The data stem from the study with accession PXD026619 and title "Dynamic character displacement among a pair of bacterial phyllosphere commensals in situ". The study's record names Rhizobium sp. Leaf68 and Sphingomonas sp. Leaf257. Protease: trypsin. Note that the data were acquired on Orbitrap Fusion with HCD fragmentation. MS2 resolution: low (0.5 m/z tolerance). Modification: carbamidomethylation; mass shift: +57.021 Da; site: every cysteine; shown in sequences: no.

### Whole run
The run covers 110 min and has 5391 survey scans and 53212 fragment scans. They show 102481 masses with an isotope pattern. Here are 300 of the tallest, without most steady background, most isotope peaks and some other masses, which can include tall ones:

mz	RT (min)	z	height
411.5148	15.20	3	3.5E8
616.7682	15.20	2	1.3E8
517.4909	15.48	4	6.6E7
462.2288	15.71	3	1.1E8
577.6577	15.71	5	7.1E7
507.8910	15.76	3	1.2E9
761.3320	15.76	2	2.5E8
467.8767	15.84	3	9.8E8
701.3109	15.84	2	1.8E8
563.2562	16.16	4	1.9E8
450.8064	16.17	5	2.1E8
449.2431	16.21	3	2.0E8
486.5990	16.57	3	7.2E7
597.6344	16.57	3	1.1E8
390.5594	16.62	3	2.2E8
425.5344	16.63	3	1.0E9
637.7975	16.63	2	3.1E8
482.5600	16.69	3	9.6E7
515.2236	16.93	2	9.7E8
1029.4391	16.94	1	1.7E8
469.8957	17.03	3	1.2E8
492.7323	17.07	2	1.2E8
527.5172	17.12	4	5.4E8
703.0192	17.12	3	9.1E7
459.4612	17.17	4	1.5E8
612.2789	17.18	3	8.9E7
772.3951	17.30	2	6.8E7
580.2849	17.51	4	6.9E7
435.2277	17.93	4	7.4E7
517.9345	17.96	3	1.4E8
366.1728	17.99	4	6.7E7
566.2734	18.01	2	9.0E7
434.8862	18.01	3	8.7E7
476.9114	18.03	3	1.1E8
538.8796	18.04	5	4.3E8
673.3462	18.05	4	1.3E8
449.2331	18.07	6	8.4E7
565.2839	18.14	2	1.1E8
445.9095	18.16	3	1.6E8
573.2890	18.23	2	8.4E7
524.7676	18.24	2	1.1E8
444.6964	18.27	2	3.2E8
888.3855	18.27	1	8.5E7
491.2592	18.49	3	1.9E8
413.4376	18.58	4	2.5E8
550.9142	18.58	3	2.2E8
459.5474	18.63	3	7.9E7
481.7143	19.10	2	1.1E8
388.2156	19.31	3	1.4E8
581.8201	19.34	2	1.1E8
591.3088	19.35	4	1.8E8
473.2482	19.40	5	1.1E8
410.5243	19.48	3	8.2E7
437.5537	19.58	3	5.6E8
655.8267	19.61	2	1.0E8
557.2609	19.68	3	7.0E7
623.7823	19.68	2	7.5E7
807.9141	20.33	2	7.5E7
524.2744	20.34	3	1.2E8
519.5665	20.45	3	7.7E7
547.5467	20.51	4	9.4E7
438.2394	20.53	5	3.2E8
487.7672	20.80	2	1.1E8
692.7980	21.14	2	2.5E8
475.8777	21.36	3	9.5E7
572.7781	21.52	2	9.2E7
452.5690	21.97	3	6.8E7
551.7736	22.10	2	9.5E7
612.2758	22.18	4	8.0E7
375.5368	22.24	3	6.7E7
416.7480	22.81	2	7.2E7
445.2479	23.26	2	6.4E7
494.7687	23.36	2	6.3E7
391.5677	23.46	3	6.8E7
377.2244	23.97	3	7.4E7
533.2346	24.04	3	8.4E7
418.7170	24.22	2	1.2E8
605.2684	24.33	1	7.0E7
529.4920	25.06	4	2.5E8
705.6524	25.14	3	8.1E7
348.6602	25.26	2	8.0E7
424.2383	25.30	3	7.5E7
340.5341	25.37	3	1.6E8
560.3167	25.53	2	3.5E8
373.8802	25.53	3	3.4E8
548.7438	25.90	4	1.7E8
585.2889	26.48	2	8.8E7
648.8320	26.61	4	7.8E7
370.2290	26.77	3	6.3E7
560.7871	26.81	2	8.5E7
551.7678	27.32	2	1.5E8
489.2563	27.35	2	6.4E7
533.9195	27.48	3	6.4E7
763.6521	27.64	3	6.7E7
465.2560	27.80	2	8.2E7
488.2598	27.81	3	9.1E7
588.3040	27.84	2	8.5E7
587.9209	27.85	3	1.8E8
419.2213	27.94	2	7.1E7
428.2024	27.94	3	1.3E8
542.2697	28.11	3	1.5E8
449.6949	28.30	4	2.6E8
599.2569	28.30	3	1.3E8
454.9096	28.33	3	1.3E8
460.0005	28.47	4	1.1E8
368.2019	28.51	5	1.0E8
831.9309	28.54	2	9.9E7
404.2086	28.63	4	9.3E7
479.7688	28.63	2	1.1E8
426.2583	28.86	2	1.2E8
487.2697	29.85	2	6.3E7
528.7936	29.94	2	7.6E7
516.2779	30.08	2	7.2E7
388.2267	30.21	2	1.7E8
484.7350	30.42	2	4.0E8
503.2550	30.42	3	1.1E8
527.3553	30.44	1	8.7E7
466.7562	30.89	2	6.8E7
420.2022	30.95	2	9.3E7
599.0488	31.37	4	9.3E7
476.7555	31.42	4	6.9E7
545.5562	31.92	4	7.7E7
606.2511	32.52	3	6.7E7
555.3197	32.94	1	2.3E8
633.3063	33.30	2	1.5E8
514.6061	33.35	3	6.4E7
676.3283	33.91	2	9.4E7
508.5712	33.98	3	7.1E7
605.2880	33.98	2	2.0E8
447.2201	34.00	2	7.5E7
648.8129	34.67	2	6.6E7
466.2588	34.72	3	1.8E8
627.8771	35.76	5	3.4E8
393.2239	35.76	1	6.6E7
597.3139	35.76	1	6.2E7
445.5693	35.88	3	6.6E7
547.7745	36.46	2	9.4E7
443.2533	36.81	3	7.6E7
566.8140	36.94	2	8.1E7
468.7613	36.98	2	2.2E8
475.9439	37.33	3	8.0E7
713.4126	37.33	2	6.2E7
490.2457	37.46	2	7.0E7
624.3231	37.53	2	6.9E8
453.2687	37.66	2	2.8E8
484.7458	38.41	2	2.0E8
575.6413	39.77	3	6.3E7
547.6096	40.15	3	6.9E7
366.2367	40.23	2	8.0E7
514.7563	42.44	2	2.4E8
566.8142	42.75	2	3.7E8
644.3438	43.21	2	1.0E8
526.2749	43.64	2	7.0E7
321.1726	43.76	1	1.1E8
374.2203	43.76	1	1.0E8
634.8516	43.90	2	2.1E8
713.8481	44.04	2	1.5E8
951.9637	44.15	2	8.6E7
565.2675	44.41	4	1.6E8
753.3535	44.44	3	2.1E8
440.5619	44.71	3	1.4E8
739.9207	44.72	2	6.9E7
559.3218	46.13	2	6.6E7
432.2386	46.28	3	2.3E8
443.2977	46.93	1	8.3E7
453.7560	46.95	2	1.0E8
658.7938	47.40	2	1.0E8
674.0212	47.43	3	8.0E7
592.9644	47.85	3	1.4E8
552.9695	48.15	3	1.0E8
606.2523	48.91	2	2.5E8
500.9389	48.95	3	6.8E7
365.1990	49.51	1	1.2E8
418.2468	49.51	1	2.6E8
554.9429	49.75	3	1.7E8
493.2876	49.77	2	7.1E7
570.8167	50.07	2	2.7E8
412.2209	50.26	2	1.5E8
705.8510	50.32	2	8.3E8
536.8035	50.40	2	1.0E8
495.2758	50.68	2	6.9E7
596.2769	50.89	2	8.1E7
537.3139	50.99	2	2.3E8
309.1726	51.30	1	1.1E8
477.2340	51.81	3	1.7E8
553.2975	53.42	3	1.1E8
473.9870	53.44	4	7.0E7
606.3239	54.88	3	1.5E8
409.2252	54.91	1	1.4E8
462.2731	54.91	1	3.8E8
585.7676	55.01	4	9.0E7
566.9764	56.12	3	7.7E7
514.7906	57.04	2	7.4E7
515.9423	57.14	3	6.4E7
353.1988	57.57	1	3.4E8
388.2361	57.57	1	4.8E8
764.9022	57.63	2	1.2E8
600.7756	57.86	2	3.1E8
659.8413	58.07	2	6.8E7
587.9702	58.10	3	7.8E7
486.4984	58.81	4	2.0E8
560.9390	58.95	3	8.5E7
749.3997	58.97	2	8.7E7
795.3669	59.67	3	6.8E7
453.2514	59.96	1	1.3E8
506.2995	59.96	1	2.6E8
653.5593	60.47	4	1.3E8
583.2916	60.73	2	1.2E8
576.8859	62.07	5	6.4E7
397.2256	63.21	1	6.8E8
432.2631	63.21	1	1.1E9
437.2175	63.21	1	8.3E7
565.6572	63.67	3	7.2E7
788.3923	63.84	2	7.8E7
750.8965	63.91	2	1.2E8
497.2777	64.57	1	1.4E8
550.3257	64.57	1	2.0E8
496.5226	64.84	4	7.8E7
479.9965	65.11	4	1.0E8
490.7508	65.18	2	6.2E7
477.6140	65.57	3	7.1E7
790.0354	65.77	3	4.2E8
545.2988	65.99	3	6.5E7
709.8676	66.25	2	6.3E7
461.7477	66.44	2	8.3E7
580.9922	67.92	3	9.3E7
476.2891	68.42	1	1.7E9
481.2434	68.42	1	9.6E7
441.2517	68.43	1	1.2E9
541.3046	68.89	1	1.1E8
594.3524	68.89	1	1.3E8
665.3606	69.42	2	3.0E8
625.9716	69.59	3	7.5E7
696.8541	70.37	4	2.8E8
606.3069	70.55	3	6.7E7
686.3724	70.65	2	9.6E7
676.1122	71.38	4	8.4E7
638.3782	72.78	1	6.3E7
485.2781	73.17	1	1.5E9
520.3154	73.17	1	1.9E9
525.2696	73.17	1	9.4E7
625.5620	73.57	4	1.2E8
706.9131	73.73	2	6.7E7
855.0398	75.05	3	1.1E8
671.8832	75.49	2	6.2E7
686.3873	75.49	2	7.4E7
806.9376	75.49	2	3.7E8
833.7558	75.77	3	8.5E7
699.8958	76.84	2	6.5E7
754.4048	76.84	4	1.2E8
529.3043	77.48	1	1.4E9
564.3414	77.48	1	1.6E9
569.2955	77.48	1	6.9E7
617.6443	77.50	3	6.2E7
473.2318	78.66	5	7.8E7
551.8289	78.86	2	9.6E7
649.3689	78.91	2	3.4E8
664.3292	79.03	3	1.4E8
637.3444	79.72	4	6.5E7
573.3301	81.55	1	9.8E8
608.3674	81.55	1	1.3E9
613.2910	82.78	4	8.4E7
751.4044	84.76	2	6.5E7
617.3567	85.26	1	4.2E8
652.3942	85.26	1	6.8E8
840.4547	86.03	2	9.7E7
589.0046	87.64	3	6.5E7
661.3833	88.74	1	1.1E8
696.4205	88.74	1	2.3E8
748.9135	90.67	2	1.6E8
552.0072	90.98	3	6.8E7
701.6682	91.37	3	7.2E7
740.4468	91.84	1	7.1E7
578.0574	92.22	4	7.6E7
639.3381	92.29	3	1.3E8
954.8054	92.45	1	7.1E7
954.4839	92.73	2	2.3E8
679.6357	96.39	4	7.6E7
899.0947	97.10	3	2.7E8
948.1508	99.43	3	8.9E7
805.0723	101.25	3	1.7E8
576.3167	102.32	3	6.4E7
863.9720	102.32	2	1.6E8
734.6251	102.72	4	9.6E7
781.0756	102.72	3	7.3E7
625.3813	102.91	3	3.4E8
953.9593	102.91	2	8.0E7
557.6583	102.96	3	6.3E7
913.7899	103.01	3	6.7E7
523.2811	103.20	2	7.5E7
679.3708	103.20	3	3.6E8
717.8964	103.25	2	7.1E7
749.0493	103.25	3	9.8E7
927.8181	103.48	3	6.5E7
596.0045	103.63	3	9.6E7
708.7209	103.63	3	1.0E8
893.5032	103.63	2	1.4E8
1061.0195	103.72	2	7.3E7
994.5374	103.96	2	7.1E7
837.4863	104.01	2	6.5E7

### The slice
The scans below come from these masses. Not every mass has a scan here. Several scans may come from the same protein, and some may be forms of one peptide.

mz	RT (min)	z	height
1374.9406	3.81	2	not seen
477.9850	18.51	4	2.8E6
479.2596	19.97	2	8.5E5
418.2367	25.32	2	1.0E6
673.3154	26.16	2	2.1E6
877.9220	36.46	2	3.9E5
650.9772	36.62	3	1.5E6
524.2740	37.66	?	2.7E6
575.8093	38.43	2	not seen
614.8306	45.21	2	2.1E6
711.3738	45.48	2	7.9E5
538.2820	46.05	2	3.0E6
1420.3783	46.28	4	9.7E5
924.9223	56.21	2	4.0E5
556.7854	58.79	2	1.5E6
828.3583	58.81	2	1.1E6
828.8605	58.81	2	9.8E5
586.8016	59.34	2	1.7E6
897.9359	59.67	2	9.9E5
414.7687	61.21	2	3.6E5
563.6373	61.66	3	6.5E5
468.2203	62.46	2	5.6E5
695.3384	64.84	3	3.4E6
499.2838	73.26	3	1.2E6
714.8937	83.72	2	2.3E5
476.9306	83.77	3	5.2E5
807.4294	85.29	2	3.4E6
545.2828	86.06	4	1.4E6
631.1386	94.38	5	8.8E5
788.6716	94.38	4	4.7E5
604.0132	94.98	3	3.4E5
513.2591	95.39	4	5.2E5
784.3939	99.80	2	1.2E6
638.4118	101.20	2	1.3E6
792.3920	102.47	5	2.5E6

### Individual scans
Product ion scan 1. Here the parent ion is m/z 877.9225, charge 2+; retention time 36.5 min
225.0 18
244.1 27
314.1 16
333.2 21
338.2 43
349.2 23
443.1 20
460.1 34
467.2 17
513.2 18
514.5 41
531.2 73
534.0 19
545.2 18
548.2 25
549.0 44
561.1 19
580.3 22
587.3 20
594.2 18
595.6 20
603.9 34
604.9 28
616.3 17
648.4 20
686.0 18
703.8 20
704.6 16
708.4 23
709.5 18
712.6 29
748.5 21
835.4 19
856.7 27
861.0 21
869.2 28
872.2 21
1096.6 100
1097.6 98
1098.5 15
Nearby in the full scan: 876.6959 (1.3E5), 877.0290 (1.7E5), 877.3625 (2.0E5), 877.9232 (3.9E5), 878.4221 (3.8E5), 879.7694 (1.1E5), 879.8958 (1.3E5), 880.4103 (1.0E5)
Annotated peaks: no assignments
Sequence: no confident match

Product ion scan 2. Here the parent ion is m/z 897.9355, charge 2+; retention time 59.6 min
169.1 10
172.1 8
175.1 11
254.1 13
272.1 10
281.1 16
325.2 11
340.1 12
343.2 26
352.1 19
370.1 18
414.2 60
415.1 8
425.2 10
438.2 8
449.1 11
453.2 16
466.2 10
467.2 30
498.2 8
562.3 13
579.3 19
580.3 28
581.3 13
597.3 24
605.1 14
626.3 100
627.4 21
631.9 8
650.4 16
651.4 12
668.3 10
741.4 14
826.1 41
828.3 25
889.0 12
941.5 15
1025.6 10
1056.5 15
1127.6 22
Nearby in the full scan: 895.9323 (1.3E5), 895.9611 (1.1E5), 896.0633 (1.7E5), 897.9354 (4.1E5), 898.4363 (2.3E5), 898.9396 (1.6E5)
Annotated peaks:
mz,ion
175.1,y1
281.1,b4-H2O
325.2,y3-H2O
343.2,y3
352.1,b5-H2O
370.1,b5
414.2,y4
415.1,y4 M+1
466.2,b6-H2O
467.2,b6-NH3
579.3,b7-H2O
580.3,b7-NH3
581.3,b7-NH3 M+1
597.3,b7
626.3,y6
627.4,y6 M+1
650.4,b8-H2O
668.3,b8
741.4,y7
826.1,y17++
828.3,y8
889.0,precursor-H2O++
941.5,y9
1056.5,y10
1127.6,y11
Sequence: SGPGANLAADLSDPDAPAR, 99%

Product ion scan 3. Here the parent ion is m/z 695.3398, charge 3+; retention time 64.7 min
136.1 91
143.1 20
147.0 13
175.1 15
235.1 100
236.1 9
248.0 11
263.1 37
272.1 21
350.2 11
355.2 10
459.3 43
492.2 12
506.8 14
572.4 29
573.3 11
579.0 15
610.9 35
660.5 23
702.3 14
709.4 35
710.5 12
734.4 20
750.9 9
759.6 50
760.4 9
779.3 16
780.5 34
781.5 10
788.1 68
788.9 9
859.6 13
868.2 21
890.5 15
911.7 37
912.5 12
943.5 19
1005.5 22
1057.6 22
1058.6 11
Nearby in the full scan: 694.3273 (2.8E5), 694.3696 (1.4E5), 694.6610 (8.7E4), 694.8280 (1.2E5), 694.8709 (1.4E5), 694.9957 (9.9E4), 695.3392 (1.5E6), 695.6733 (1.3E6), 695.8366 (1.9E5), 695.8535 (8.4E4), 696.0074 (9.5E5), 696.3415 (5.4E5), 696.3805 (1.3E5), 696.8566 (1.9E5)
Annotated peaks:
mz,ion
136.1,immonium Y
175.1,y1
235.1,a2
263.1,b2
350.2,b3
355.2,y6++
459.3,y4
492.2,b4-H2O
506.8,y13+++
572.4,y5
573.3,y5 M+1
579.0,y15+++
610.9,y10++
660.5,y11++
709.4,y6
710.5,y6 M+1
759.6,y13++
780.5,y7
781.5,y7 M+1
788.1,y14++
868.2,y15++
911.7,y16++
943.5,y8
1057.6,y9
1058.6,y9 M+1
Sequence: VYSCGPTVYNYAHIGNLR, 90% / VYSCGPTVYNYAHLGNLR, 10%
Leucine and isoleucine cannot be told apart here.

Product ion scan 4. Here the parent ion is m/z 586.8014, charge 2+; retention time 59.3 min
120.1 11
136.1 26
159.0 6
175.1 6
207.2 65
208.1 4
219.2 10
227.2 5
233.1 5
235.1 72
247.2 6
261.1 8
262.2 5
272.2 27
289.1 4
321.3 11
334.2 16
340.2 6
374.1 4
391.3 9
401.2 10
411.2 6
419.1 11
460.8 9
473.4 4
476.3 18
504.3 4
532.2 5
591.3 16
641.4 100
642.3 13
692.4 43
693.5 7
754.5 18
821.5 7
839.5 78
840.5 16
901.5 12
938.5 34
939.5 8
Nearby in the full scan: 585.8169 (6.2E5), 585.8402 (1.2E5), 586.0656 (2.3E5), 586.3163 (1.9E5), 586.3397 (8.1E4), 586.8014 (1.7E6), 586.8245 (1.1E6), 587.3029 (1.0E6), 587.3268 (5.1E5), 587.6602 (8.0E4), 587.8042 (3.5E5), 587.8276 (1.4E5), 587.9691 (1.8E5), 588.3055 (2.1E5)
Annotated peaks:
mz,ion
120.1,immonium F
136.1,immonium Y
175.1,y1
207.2,a2
235.1,b2
262.2,y2
334.2,b3
411.2,y7-H2O++
460.8,y8-H2O++
476.3,y4
591.3,y5
692.4,y6
693.5,y6 M+1
821.5,y7-H2O
839.5,y7
840.5,y7 M+1
938.5,y8
939.5,y8 M+1
Sequence: AYVFTDTLSR, 99%

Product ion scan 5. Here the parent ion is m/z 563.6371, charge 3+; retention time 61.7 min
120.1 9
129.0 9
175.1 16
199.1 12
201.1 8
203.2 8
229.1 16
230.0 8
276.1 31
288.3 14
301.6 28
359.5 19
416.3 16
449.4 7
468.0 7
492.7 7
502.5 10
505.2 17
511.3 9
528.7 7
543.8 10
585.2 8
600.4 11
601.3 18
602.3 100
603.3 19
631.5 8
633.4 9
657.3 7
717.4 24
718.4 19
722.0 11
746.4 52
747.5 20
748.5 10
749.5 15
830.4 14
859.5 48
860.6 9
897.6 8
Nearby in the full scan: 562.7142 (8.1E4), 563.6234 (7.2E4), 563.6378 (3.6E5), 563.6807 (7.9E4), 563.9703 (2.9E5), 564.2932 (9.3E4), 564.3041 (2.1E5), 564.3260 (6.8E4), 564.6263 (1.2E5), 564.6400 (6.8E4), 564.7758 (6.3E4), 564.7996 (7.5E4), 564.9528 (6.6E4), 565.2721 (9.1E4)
Annotated peaks:
mz,ion
175.1,y1
276.1,y2
301.6,y5++
505.2,y4
528.7,y9++
585.2,y5-NH3
602.3,y5
603.3,y5 M+1
633.4,b5
717.4,y6
746.4,b6
747.5,b6 M+1
830.4,y7
859.5,b7
860.6,b7 M+1
Sequence: LYREALLLDPNDTR, 99%

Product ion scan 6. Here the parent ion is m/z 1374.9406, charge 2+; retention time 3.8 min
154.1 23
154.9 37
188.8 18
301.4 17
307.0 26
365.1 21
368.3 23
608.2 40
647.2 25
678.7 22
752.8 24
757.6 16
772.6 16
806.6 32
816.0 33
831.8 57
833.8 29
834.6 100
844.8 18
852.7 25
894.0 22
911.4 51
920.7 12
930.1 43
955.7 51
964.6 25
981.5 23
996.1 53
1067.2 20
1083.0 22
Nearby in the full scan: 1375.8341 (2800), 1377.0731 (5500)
Annotated peaks: no assignments
Sequence: not identified

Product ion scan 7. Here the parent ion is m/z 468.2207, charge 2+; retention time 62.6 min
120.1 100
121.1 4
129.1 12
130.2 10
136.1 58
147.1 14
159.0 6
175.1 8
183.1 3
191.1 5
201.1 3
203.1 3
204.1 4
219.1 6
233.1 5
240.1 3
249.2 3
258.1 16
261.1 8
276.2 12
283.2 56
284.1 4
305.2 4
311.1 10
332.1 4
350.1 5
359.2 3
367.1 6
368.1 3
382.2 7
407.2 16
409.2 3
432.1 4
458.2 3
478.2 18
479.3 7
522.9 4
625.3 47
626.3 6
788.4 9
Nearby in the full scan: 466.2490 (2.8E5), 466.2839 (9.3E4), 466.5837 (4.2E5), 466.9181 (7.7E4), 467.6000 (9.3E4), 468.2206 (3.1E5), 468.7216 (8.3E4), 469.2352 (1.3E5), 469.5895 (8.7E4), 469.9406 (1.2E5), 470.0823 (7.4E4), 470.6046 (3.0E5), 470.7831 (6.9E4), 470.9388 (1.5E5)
Annotated peaks:
mz,ion
129.1,y1-H2O
136.1,immonium Y
147.1,y1
258.1,y2-H2O
276.2,y2
283.2,a2
311.1,b2
407.2,y3
458.2,b3
478.2,y4
479.3,y4 M+1
625.3,y5
626.3,y5 M+1
788.4,y6
Sequence: FYFAMEK, 99%

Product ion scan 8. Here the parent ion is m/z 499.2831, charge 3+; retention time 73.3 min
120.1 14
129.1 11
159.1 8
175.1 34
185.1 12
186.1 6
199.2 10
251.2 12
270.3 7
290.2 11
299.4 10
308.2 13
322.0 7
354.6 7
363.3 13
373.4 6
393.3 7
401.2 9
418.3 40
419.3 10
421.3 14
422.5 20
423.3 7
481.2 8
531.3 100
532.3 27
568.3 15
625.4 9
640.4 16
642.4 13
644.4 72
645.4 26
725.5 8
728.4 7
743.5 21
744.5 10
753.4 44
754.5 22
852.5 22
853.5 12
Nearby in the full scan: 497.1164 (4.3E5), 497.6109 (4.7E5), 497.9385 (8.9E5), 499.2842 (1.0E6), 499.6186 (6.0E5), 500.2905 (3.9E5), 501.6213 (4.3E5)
Annotated peaks:
mz,ion
120.1,immonium F
175.1,y1
251.2,b2
290.2,y2
308.2,b3
363.3,y6-H2O++
393.3,a4
401.2,y3-NH3
418.3,y3
419.3,y3 M+1
421.3,b4
531.3,y4
532.3,y4 M+1
568.3,b5
625.4,b6
644.4,y5
645.4,y5 M+1
725.5,y6-H2O or a7
743.5,y6
744.5,y6 M+1
753.4,b7
754.5,b7 M+1
852.5,b8
853.5,b8 M+1
Sequence: IHGIFGQVILQDR, 99%

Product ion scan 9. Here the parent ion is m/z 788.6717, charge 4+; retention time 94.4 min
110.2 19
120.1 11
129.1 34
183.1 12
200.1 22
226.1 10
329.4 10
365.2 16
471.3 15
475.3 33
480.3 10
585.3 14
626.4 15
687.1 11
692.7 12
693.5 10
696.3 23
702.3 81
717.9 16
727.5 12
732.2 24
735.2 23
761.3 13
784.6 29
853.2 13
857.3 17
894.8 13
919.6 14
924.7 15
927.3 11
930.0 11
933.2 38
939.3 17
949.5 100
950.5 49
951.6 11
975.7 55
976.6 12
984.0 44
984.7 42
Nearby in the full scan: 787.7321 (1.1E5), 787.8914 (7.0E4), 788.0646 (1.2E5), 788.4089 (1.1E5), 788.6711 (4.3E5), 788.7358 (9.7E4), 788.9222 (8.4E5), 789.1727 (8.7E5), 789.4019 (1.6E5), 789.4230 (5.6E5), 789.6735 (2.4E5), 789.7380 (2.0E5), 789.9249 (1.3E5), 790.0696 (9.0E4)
Annotated peaks:
mz,ion
110.2,immonium H
120.1,immonium F
129.1,y1-H2O
183.1,y3++
200.1,a2 or y2-H2O
365.2,y3
471.3,b4
475.3,y8++
480.3,y4
702.3,b19+++
894.8,y24+++
919.6,b17++
930.0,b25+++
933.2,y25+++
949.5,y8
950.5,y8 M+1
975.7,y26+++
984.0,b18++
Sequence: NLKDLGIAEPTRFPLATEHVPQMIDFAK, 90%

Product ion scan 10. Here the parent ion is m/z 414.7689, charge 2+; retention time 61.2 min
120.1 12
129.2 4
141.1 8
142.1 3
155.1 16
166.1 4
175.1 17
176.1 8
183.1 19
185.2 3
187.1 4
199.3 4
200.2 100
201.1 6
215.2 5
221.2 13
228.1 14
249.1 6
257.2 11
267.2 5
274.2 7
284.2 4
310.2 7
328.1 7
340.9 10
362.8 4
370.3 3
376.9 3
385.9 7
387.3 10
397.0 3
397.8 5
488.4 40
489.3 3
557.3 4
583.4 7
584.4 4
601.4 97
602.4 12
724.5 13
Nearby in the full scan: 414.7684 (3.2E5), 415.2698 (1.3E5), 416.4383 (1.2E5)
Annotated peaks:
mz,ion
175.1,y1
200.2,a2
228.1,b2
257.2,y2-NH3
274.2,y2
370.3,y3-NH3
387.3,y3
488.4,y4
489.3,y4 M+1
583.4,y5-H2O
601.4,y5
602.4,y5 M+1
Sequence: NILTIVR, 98%

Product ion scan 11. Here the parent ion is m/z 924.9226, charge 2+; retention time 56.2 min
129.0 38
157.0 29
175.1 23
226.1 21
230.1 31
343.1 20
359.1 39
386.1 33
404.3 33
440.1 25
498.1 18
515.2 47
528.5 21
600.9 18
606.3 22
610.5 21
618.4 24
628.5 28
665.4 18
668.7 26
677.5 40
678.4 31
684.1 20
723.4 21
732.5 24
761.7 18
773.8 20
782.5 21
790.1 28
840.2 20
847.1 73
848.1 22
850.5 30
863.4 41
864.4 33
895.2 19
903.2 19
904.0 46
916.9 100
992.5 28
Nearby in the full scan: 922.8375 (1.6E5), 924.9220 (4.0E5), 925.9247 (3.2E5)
Annotated peaks: no assignments
Sequence: unidentified

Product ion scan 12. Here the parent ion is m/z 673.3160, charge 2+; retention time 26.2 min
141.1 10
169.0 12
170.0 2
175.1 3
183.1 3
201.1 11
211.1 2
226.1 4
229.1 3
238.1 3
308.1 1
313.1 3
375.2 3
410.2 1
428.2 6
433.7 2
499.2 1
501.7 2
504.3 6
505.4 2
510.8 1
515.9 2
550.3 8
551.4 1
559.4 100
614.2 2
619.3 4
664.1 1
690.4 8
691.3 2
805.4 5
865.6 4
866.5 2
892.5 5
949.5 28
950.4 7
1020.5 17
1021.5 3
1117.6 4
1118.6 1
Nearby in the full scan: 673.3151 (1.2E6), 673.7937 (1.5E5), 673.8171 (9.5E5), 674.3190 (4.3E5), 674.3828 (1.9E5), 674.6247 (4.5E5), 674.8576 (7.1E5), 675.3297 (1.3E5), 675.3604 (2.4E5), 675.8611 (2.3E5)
Annotated peaks:
mz,ion
175.1,y1
201.1,a2
211.1,b2-H2O
229.1,b2
375.2,y3
504.3,y4
505.4,y4 M+1
550.3,y11-H2O++
559.4,y11++
619.3,y5
690.4,y6
691.3,y6 M+1
805.4,y7
892.5,y8
949.5,y9
950.4,y9 M+1
1020.5,y10
1021.5,y10 M+1
1117.6,y11
1118.6,y11 M+1
Sequence: EVPAGSDADESIR, 99%

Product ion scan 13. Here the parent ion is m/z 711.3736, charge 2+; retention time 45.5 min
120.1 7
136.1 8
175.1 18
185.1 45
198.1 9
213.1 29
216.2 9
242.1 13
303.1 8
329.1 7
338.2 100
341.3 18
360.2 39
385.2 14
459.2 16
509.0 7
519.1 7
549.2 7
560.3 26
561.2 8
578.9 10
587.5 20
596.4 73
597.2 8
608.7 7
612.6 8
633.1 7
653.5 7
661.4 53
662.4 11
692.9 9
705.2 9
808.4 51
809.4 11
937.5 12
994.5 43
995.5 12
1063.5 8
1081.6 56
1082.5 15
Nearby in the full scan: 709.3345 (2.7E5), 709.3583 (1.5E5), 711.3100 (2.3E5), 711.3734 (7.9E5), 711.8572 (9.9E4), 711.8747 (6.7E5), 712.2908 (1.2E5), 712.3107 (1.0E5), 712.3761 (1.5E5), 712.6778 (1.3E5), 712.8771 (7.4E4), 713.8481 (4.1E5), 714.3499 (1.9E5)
Annotated peaks:
mz,ion
120.1,immonium F
175.1,y1
185.1,a2
213.1,b2
303.1,y3
341.3,b3
360.2,y4
459.2,y5
560.3,y6
561.2,y6 M+1
596.4,y12-H2O++ or b6-H2O
661.4,y7
662.4,y7 M+1
808.4,y8
809.4,y8 M+1
937.5,y9
994.5,y10
995.5,y10 M+1
1063.5,y11-H2O
1081.6,y11
1082.5,y11 M+1
Sequence: VLQSGEFTTVGGAR, 99%

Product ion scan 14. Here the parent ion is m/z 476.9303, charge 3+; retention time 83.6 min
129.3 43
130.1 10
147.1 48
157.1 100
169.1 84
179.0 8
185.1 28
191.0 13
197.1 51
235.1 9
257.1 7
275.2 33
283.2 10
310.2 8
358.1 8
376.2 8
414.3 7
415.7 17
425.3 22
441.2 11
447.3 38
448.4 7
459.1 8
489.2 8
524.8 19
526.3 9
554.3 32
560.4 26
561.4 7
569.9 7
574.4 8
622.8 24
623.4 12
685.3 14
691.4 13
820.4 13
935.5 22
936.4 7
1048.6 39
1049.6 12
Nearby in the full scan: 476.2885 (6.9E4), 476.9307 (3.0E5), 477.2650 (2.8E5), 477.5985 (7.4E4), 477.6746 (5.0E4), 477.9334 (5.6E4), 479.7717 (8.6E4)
Annotated peaks:
mz,ion
147.1,y1
157.1,a2
185.1,b2
257.1,y2-H2O
275.2,y2
415.7,y11+++
447.3,y4
448.4,y4 M+1
459.1,y8-H2O++
524.8,y9++
560.4,y5
561.4,y5 M+1
574.4,y10++
622.8,y11++
691.4,y6
820.4,y7
935.5,y8
936.4,y8 M+1
1048.6,y9
1049.6,y9 M+1
Sequence: ALPVLDEMLGDKK, 99%

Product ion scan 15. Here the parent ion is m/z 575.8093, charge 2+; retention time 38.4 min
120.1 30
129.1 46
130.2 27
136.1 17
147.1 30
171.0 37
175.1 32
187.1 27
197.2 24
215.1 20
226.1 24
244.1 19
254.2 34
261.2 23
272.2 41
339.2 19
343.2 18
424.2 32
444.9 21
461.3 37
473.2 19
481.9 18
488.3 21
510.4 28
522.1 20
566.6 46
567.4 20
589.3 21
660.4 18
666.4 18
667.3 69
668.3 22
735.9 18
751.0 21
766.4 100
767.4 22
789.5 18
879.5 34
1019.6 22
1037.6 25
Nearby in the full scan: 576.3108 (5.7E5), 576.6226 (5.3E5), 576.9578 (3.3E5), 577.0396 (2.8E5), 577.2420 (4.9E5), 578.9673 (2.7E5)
Annotated peaks:
mz,ion
129.1,y1-H2O
136.1,immonium Y
147.1,y1
171.0,b2
244.1,y2-NH3 or a3
254.2,b3-H2O
261.2,y2
272.2,b3
424.2,y3
481.9,y8-H2O++
510.4,y9-H2O++
566.6,precursor-H2O++
667.3,y5
668.3,y5 M+1
766.4,y6
767.4,y6 M+1
879.5,y7
1019.6,y9-H2O
1037.6,y9
Sequence: LGTLVNEYNK, 99%

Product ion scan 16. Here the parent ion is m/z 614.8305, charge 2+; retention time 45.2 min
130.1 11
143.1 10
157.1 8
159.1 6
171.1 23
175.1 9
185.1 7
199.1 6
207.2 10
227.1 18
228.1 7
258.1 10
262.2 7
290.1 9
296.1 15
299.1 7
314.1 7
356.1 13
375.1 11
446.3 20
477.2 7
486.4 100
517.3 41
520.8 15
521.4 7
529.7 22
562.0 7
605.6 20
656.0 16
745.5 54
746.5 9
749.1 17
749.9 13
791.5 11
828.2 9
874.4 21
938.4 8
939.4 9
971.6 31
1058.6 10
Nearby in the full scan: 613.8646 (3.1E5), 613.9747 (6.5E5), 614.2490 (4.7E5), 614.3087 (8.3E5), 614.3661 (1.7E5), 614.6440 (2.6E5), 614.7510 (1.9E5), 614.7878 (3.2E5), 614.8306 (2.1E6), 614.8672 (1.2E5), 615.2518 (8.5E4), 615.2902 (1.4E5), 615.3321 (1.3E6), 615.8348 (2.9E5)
Annotated peaks:
mz,ion
143.1,a2
157.1,y1-H2O
171.1,b2
175.1,y1
258.1,b3
375.1,y3
446.3,y4
477.2,y9-H2O++
486.4,y9++
517.3,y5
520.8,y10-H2O++
529.7,y10++
605.6,precursor-H2O++
745.5,y7
746.5,y7 M+1
874.4,y8
971.6,y9
1058.6,y10
Sequence: VASPEEVAATVR, 99%

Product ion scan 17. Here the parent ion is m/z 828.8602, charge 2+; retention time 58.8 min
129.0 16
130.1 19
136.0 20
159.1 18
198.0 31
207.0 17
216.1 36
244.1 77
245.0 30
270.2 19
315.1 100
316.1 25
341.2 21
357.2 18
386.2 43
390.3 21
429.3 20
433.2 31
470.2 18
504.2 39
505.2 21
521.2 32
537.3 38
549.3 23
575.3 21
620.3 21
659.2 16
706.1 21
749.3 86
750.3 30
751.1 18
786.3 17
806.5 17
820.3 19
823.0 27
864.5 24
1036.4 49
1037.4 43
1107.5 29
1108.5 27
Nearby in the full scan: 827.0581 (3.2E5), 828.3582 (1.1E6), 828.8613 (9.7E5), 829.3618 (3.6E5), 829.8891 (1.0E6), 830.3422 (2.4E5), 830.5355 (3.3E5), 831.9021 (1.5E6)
Annotated peaks:
mz,ion
136.0,immonium Y
159.1,immonium W
216.1,a2
244.1,b2
315.1,b3
386.2,b4
390.3,y3
433.2,y7++
521.2,a5
537.3,y4
549.3,b5
620.3,b6
749.3,y6
750.3,y6 M+1
864.5,y7
1036.4,y9
1107.5,y10
Sequence: GWAAYAGDDPDFSQR as its M+1 isotope, 99%

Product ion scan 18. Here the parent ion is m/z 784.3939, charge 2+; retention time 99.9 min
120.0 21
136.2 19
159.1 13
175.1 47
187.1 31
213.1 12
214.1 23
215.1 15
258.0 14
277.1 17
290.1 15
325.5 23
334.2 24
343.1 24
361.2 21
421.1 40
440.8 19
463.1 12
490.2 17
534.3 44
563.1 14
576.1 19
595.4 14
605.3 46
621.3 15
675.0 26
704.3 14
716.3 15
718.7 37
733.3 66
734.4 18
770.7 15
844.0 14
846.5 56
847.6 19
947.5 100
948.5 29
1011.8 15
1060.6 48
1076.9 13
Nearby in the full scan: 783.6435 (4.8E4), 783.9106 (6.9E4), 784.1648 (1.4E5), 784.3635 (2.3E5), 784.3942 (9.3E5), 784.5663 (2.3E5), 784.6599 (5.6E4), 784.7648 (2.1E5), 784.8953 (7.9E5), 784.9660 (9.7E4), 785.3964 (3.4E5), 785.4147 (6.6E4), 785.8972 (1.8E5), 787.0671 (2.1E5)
Annotated peaks:
mz,ion
120.0,immonium F
175.1,y1 or b2
214.1,b3-H2O
290.1,y2
343.1,b4-H2O
361.2,b4
421.1,y3
490.2,b5-H2O
534.3,y4
595.4,y10-H2O++
605.3,y5
621.3,b6
704.3,b7-H2O
716.3,y6-NH3
733.3,y6
734.4,y6 M+1
846.5,y7
847.6,y7 M+1
947.5,y8
948.5,y8 M+1
1060.6,y9
Sequence: SSGEFLTLQALMDR, 99%

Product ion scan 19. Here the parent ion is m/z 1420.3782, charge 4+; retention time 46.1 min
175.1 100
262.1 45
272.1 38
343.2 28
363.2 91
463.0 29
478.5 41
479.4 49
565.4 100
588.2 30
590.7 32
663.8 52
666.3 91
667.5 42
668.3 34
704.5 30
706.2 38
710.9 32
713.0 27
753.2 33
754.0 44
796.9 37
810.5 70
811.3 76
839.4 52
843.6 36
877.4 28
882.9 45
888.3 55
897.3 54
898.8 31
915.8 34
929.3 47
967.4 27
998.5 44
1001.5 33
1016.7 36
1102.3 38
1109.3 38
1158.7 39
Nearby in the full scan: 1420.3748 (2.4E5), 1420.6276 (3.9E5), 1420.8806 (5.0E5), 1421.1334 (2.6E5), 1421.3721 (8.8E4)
Annotated peaks: no assignments
Sequence: unknown

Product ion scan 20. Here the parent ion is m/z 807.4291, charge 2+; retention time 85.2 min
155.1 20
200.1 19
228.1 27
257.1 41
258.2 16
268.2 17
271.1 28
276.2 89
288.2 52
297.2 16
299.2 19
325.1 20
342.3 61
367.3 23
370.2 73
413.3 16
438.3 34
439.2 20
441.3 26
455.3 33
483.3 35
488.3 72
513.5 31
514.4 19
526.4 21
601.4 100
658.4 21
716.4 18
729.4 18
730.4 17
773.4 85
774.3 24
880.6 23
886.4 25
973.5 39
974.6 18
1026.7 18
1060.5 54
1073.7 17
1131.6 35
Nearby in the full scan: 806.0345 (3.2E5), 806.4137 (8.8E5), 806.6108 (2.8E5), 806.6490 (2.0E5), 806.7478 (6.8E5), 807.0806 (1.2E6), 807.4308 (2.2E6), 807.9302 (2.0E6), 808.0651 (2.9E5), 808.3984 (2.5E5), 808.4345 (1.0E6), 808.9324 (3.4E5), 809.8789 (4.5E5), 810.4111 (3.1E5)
Annotated peaks:
mz,ion
200.1,a3
228.1,b3
271.1,a4
276.2,y2
299.2,b4
370.2,b5
455.3,a6
483.3,b6
488.3,y4
526.4,a7
601.4,y5
658.4,y13++
716.4,y6
773.4,y7
774.3,y7 M+1
880.6,b11-H2O
886.4,y8
973.5,y9
974.6,y9 M+1
1060.5,y10
1131.6,y11
Sequence: GIGAAIASSLGDLPDTR, 99%

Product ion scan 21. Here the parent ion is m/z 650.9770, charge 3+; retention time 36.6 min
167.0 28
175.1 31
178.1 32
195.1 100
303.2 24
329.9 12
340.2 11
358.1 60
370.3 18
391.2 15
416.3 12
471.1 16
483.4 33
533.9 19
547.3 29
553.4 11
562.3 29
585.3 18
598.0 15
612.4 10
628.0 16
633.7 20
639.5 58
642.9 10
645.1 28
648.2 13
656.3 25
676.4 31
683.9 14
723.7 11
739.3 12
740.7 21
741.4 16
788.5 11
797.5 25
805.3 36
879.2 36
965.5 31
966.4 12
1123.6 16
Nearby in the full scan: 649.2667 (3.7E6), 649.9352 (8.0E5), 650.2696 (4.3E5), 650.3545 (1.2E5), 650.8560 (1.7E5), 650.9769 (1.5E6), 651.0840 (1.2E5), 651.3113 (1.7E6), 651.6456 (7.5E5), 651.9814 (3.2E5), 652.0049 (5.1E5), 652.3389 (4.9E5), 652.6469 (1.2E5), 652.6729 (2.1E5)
Annotated peaks: no assignments
Sequence: no peptide assigned

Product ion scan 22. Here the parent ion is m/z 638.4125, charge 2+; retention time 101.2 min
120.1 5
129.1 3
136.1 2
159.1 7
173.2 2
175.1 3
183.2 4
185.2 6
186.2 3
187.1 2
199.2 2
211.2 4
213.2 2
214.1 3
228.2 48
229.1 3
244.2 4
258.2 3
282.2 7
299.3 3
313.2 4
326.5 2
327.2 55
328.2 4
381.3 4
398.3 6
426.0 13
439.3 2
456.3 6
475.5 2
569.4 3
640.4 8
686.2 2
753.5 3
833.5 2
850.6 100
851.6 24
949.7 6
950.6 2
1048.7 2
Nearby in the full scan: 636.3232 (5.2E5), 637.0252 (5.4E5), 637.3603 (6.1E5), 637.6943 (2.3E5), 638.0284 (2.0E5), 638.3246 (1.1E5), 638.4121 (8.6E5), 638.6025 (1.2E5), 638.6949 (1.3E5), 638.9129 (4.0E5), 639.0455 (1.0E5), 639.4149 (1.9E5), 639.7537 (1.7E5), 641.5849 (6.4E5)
Annotated peaks:
mz,ion
175.1,y1
211.2,b2-NH3
228.2,b2
299.3,a3
327.2,b3
398.3,a4
426.0,y8++
439.3,y4-NH3
456.3,y4
475.5,y9++
569.4,y5
640.4,y6
753.5,y7
833.5,y8-NH3
850.6,y8
851.6,y8 M+1
949.7,y9
950.6,y9 M+1
1048.7,y10
Sequence: LNVVPIALPALR, 99%

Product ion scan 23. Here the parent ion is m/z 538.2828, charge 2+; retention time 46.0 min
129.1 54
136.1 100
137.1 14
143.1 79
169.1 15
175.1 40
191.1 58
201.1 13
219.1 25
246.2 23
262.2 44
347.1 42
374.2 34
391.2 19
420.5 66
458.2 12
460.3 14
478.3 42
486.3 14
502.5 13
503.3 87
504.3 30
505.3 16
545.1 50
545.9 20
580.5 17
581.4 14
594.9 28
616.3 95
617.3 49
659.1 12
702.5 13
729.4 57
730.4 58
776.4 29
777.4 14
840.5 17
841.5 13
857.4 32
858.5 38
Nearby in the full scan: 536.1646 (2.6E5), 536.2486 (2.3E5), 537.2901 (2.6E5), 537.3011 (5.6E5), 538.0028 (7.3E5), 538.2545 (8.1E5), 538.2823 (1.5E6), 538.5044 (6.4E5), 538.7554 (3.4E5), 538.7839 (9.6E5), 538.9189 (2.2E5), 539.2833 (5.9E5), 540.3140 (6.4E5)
Annotated peaks:
mz,ion
175.1,y1
191.1,a2
201.1,b2-H2O
219.1,b2
246.2,y2
347.1,b3
374.2,y3
460.3,b4
503.3,y4
504.3,y4 M+1
616.3,y5
617.3,y5 M+1
729.4,y6
840.5,y7-NH3
857.4,y7
Sequence: SMQLLEQAR, 99%

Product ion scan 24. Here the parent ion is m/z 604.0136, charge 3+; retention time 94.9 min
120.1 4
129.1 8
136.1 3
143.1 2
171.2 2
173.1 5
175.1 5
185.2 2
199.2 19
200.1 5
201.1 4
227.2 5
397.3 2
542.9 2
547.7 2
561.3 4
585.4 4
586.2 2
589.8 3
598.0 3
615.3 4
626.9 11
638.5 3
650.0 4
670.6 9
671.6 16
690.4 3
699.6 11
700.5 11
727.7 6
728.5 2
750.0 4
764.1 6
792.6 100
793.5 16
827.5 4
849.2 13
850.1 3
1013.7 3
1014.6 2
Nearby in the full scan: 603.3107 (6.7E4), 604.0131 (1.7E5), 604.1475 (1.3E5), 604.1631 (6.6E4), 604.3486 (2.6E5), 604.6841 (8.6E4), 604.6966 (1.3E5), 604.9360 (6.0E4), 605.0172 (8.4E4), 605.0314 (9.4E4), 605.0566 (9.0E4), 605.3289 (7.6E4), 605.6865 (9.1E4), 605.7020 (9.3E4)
Annotated peaks:
mz,ion
175.1,y1
199.2,a2
227.2,b2
561.3,y5
585.4,y10++
650.0,y11++
690.4,y6
699.6,y12++
764.1,y13++
792.6,y14++
849.2,y15++
1013.7,y9
1014.6,y9 M+1
Sequence: IIGEVERPLIEAMLAR, 99%

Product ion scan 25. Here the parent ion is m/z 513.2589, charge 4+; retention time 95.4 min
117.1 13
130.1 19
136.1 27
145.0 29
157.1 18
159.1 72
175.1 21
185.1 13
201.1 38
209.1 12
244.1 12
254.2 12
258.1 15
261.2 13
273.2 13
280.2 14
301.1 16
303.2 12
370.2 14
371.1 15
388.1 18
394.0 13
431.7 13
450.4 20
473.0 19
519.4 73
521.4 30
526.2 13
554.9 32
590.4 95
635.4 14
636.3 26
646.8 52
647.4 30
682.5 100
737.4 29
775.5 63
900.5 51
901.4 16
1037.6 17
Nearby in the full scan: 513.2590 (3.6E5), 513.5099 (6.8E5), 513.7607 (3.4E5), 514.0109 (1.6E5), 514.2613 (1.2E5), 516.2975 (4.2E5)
Annotated peaks:
mz,ion
117.1,a2
136.1,immonium Y
145.0,b2
157.1,y1-H2O
159.1,immonium W
175.1,y1
261.2,y4++
273.2,b3
303.2,y2
370.2,b4-H2O
371.1,b4-NH3
388.1,b4
394.0,y10+++
431.7,y11+++
450.4,y3
519.4,y8++
521.4,y4
554.9,y9++
590.4,y10++
636.3,y5
646.8,y11++
682.5,y12++
737.4,y6
775.5,y13++
900.5,y7
901.4,y7 M+1
1037.6,y8
Sequence: SGQDIWAIAAHYTDAFKR, 99%

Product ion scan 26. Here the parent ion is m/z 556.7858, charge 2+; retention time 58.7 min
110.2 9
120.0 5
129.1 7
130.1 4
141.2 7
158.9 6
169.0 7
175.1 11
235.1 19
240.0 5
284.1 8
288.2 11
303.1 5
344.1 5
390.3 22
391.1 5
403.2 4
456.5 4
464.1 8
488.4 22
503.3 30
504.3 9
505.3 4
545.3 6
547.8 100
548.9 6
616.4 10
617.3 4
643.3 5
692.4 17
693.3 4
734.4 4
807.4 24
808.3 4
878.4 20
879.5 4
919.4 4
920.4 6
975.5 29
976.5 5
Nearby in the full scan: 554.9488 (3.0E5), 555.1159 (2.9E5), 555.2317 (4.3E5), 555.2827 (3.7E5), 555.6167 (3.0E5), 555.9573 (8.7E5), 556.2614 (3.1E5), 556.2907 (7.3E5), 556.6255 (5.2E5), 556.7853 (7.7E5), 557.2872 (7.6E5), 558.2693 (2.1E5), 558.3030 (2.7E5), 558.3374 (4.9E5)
Annotated peaks:
mz,ion
120.0,immonium F
158.9,immonium W
175.1,y1
235.1,b2
288.2,b3-H2O
344.1,y2-NH3
403.2,b4-H2O
488.4,y8++
545.3,y4
547.8,precursor-H2O++
692.4,y5
693.3,y5 M+1
734.4,b7-H2O
807.4,y6
808.3,y6 M+1
878.4,y7
879.5,y7 M+1
920.4,b8-H2O
975.5,y8
976.5,y8 M+1
Sequence: HPADFAIWR, 99%

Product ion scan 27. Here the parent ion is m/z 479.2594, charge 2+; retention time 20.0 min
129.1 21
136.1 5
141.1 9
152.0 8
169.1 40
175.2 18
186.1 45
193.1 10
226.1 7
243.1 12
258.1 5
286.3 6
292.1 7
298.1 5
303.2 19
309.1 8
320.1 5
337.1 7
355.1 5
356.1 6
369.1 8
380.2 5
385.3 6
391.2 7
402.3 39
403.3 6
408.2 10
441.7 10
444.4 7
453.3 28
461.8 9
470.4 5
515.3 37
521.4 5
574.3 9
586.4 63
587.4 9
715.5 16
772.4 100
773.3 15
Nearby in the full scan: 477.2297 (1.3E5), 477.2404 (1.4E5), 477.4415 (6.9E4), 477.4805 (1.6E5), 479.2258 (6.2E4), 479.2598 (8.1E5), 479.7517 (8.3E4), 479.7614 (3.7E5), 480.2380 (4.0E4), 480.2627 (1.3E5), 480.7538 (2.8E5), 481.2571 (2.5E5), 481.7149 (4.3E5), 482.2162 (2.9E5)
Annotated peaks:
mz,ion
169.1,b2-NH3
175.2,y1
186.1,b2
226.1,b3-NH3
243.1,b3
258.1,y4++
286.3,y2-NH3
303.2,y2
355.1,b4-NH3
385.3,y3-NH3
402.3,y3
403.3,y3 M+1
470.4,precursor-H2O++
515.3,y4
586.4,y5
587.4,y5 M+1
715.5,y6
772.4,y7
773.3,y7 M+1
Sequence: GQGEALVQR, 99%

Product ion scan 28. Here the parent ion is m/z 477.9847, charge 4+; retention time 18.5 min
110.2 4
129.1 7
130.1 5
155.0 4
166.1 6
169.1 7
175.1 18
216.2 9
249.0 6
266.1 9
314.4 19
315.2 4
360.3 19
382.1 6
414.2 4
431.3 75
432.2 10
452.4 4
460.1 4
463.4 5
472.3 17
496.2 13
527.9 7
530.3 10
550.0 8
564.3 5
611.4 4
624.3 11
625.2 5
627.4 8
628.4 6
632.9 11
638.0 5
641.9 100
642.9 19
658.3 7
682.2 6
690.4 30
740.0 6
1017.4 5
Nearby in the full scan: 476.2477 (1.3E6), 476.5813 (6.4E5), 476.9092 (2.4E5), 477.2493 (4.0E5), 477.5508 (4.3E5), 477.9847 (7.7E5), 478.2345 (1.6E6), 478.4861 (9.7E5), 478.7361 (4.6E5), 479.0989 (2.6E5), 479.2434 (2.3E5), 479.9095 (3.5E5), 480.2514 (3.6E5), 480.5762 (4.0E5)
Annotated peaks:
mz,ion
175.1,y1
216.2,y4++
266.1,b2
314.4,y6++
360.3,y3
414.2,y4-NH3
431.3,y4
432.2,y4 M+1
472.3,y13+++
496.2,b4
527.9,b9++
530.3,y5
550.0,y10++
627.4,y6
632.9,b11-H2O++
641.9,b11++
682.2,b6
690.4,b12++
740.0,b13++
Sequence: HQDDEGESRIDPVAGKR, 99%

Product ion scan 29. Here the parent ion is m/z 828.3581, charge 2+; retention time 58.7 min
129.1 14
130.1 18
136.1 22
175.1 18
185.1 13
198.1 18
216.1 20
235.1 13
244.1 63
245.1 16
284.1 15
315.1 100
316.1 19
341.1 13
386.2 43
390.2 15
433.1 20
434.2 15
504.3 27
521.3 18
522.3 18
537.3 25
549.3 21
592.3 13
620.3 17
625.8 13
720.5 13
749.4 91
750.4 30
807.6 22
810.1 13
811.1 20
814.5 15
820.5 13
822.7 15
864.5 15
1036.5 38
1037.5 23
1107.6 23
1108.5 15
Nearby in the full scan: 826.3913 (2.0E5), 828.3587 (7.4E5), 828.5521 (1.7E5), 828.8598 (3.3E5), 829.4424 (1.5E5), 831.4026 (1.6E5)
Annotated peaks:
mz,ion
136.1,immonium Y
175.1,y1
216.1,a2
244.1,b2
315.1,b3
386.2,b4
390.2,y3
521.3,a5
537.3,y4
549.3,b5
592.3,a6
620.3,b6
749.4,y6
750.4,y6 M+1
864.5,y7
1036.5,y9
1037.5,y9 M+1
1107.6,y10
1108.5,y10 M+1
Sequence: GWAAYAGDDPDFSQR, 99%

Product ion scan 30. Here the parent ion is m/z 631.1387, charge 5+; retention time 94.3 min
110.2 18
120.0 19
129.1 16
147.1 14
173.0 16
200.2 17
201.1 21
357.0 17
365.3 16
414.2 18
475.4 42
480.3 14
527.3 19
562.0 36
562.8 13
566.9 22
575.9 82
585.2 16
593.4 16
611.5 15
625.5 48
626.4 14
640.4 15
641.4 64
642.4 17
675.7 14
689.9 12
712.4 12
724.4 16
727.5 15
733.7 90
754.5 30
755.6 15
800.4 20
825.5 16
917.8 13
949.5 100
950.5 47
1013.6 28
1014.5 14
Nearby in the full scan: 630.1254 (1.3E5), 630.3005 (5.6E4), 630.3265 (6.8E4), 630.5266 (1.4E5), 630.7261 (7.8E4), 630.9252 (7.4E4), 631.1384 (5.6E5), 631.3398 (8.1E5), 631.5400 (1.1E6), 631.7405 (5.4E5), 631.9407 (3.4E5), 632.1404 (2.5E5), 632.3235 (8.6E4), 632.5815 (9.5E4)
The same neutral mass as scan 9, at another charge and at about the same time. Shared peaks include that scan's y3, y4, y8 and y8++.
Annotated peaks:
mz,ion
110.2,immonium H
120.0,immonium F
129.1,y1-H2O
147.1,y1
200.2,a2 or y2-H2O
201.1,y2-NH3
365.3,y3
475.4,y8++
480.3,y4
593.4,y5
641.4,b6
642.4,b6 M+1
724.4,y6
733.7,y19+++
754.5,b7
755.6,b7 M+1
800.4,y14++ or y21+++
825.5,b8
949.5,y8
950.5,y8 M+1
1013.6,y27+++
Sequence: NLKDLGIAEPTRFPLATEHVPQMIDFAK, 90%

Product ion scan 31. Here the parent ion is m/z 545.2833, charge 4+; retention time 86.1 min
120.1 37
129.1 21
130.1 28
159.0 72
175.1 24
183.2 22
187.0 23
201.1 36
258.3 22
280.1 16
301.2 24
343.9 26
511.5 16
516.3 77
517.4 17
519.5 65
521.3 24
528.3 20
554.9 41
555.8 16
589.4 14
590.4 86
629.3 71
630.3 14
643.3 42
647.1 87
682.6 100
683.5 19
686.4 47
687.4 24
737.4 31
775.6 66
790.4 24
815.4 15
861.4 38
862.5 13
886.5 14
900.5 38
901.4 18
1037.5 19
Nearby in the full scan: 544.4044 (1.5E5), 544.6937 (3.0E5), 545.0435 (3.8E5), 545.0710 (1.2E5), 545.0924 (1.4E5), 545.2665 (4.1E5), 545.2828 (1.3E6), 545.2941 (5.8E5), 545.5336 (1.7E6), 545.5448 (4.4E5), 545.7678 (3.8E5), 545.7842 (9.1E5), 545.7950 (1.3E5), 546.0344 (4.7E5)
Compared with scan 25, this peptide measures about 128.10 Da heavier. Recurring here: that scan's y7, y8, y8++, y9++, y10++, y11++, y12++ and y13++. Shifted by that mass: scan 25's b4 to 516.3 (b5 here).
Annotated peaks:
mz,ion
120.1,immonium F
159.0,immonium W
175.1,y1
201.1,b4++
516.3,b5
517.4,b5 M+1
519.5,y8++
521.3,y4
554.9,y9++
590.4,y10++
629.3,b6
630.3,b6 M+1
647.1,y11++
682.6,y12++
737.4,y6
775.6,y13++
815.4,b7
886.5,b8
900.5,y7
901.4,y7 M+1
1037.5,y8
Sequence: KSGQDIWAIAAHYTDAFKR, 99%

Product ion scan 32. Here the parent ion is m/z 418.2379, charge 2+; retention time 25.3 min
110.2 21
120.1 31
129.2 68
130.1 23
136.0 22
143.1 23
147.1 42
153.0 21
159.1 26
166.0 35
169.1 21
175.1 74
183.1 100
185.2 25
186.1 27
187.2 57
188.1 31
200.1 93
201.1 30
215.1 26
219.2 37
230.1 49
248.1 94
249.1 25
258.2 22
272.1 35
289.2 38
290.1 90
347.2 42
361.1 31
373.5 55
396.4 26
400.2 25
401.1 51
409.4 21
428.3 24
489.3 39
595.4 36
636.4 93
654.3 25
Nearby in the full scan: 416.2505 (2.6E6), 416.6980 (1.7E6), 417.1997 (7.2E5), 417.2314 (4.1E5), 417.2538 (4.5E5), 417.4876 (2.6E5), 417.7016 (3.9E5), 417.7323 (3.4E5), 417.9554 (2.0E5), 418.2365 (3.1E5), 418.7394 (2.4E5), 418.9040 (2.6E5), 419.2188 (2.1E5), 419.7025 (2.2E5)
Annotated peaks: no assignments
Sequence: unassigned

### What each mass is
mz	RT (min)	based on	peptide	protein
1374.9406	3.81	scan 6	unassigned	-
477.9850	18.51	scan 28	HQDDEGESRIDPVAGKR	cysS
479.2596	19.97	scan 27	GQGEALVQR	Tetratricopeptide repeat protein (A0ABU5LLL1)
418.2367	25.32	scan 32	unassigned	-
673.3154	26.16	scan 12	EVPAGSDADESIR	a variant or close relative of Tetratricopeptide repeat protein (A0A7Y7QWA5)
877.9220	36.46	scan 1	unassigned	-
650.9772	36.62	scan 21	unassigned	-
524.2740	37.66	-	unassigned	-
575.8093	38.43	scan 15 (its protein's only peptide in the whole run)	LGTLVNEYNK	DUF218 domain-containing protein (A0A147I0U6) (rests on one peptide)
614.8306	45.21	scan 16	VASPEEVAATVR	SDR family oxidoreductase (A0A7Y7QTJ4)
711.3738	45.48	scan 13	VLQSGEFTTVGGAR	ntrC
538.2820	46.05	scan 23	SMQLLEQAR	Tetratricopeptide repeat protein (A0ABU5LLL1)
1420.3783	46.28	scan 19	unassigned	-
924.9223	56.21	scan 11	unassigned	-
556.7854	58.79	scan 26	HPADFAIWR	cysS
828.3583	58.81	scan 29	GWAAYAGDDPDFSQR	histidine kinase (A0ABU5LMM4)
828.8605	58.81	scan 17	GWAAYAGDDPDFSQR as its M+1 isotope	histidine kinase (A0ABU5LMM4)
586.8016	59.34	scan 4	AYVFTDTLSR	cysS
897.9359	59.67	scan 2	SGPGANLAADLSDPDAPAR	a variant or close relative of SDR family oxidoreductase (A0A7Y7QTJ4)
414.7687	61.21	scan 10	NILTIVR	histidine kinase (A0ABU5LMM4)
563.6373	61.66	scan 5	LYREALLLDPNDTR	Tetratricopeptide repeat protein (A0ABU5LLL1)
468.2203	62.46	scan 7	FYFAMEK	Tetratricopeptide repeat protein (A0A7Y7QWA5)
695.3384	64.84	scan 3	VYSCGPTVYNYAHIGNLR	cysS
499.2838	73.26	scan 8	IHGIFGQVILQDR	histidine kinase (A0ABU5LMM4)
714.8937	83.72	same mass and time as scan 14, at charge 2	ALPVLDEMLGDKK	cysS
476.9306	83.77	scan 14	ALPVLDEMLGDKK	cysS
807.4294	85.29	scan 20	GIGAAIASSLGDLPDTR	SDR family oxidoreductase (A0A7Y7QTJ4)
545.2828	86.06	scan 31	KSGQDIWAIAAHYTDAFKR	cysS
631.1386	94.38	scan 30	NLKDLGIAEPTRFPLATEHVPQMIDFAK	a variant or close relative of cysS
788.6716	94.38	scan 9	NLKDLGIAEPTRFPLATEHVPQMIDFAK	a variant or close relative of cysS
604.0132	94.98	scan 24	IIGEVERPLIEAMLAR	ntrC
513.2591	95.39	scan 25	SGQDIWAIAAHYTDAFKR	cysS
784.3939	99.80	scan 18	SSGEFLTLQALMDR	cysS
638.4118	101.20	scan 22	LNVVPIALPALR	ntrC
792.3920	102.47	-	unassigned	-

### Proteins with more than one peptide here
- Scans 2, 16 and 20: 3 peptides of SDR family oxidoreductase (HKX05_09365, A0A7Y7QTJ4, Sphingomonas sanguinis) or of its close relatives.
- Scans 3, 4, 9, 14, 18, 25, 26, 28, 30 and 31: 9 peptides of Cysteine--tRNA ligase (cysS, A0ABU5LPE6, Sphingomonas sanguinis) or of its close relatives.
- Scans 5, 23 and 27: 3 peptides of Tetratricopeptide repeat protein (N4G62_01190, A0ABU5LLL1, Sphingomonas sanguinis). These scans cover residues 34-42, 90-103 and 107-115 of its 167 residues.
- Scans 7 and 12: 2 peptides of Tetratricopeptide repeat protein (HKX05_13290, A0A7Y7QWA5, Sphingomonas sanguinis) or of its close relatives.
- Scans 8, 10, 17 and 29: 3 peptides of histidine kinase (N4G62_03930, A0ABU5LMM4, Sphingomonas sanguinis). These scans cover residues 85-99, 107-119 and 336-342 of its 531 residues.
- Scans 13, 22 and 24: 3 peptides of DNA-binding transcriptional regulator NtrC (ntrC, A0ABU5LL22, Sphingomonas sanguinis). These scans cover residues 252-265, 298-309 and 428-443 of its 484 residues.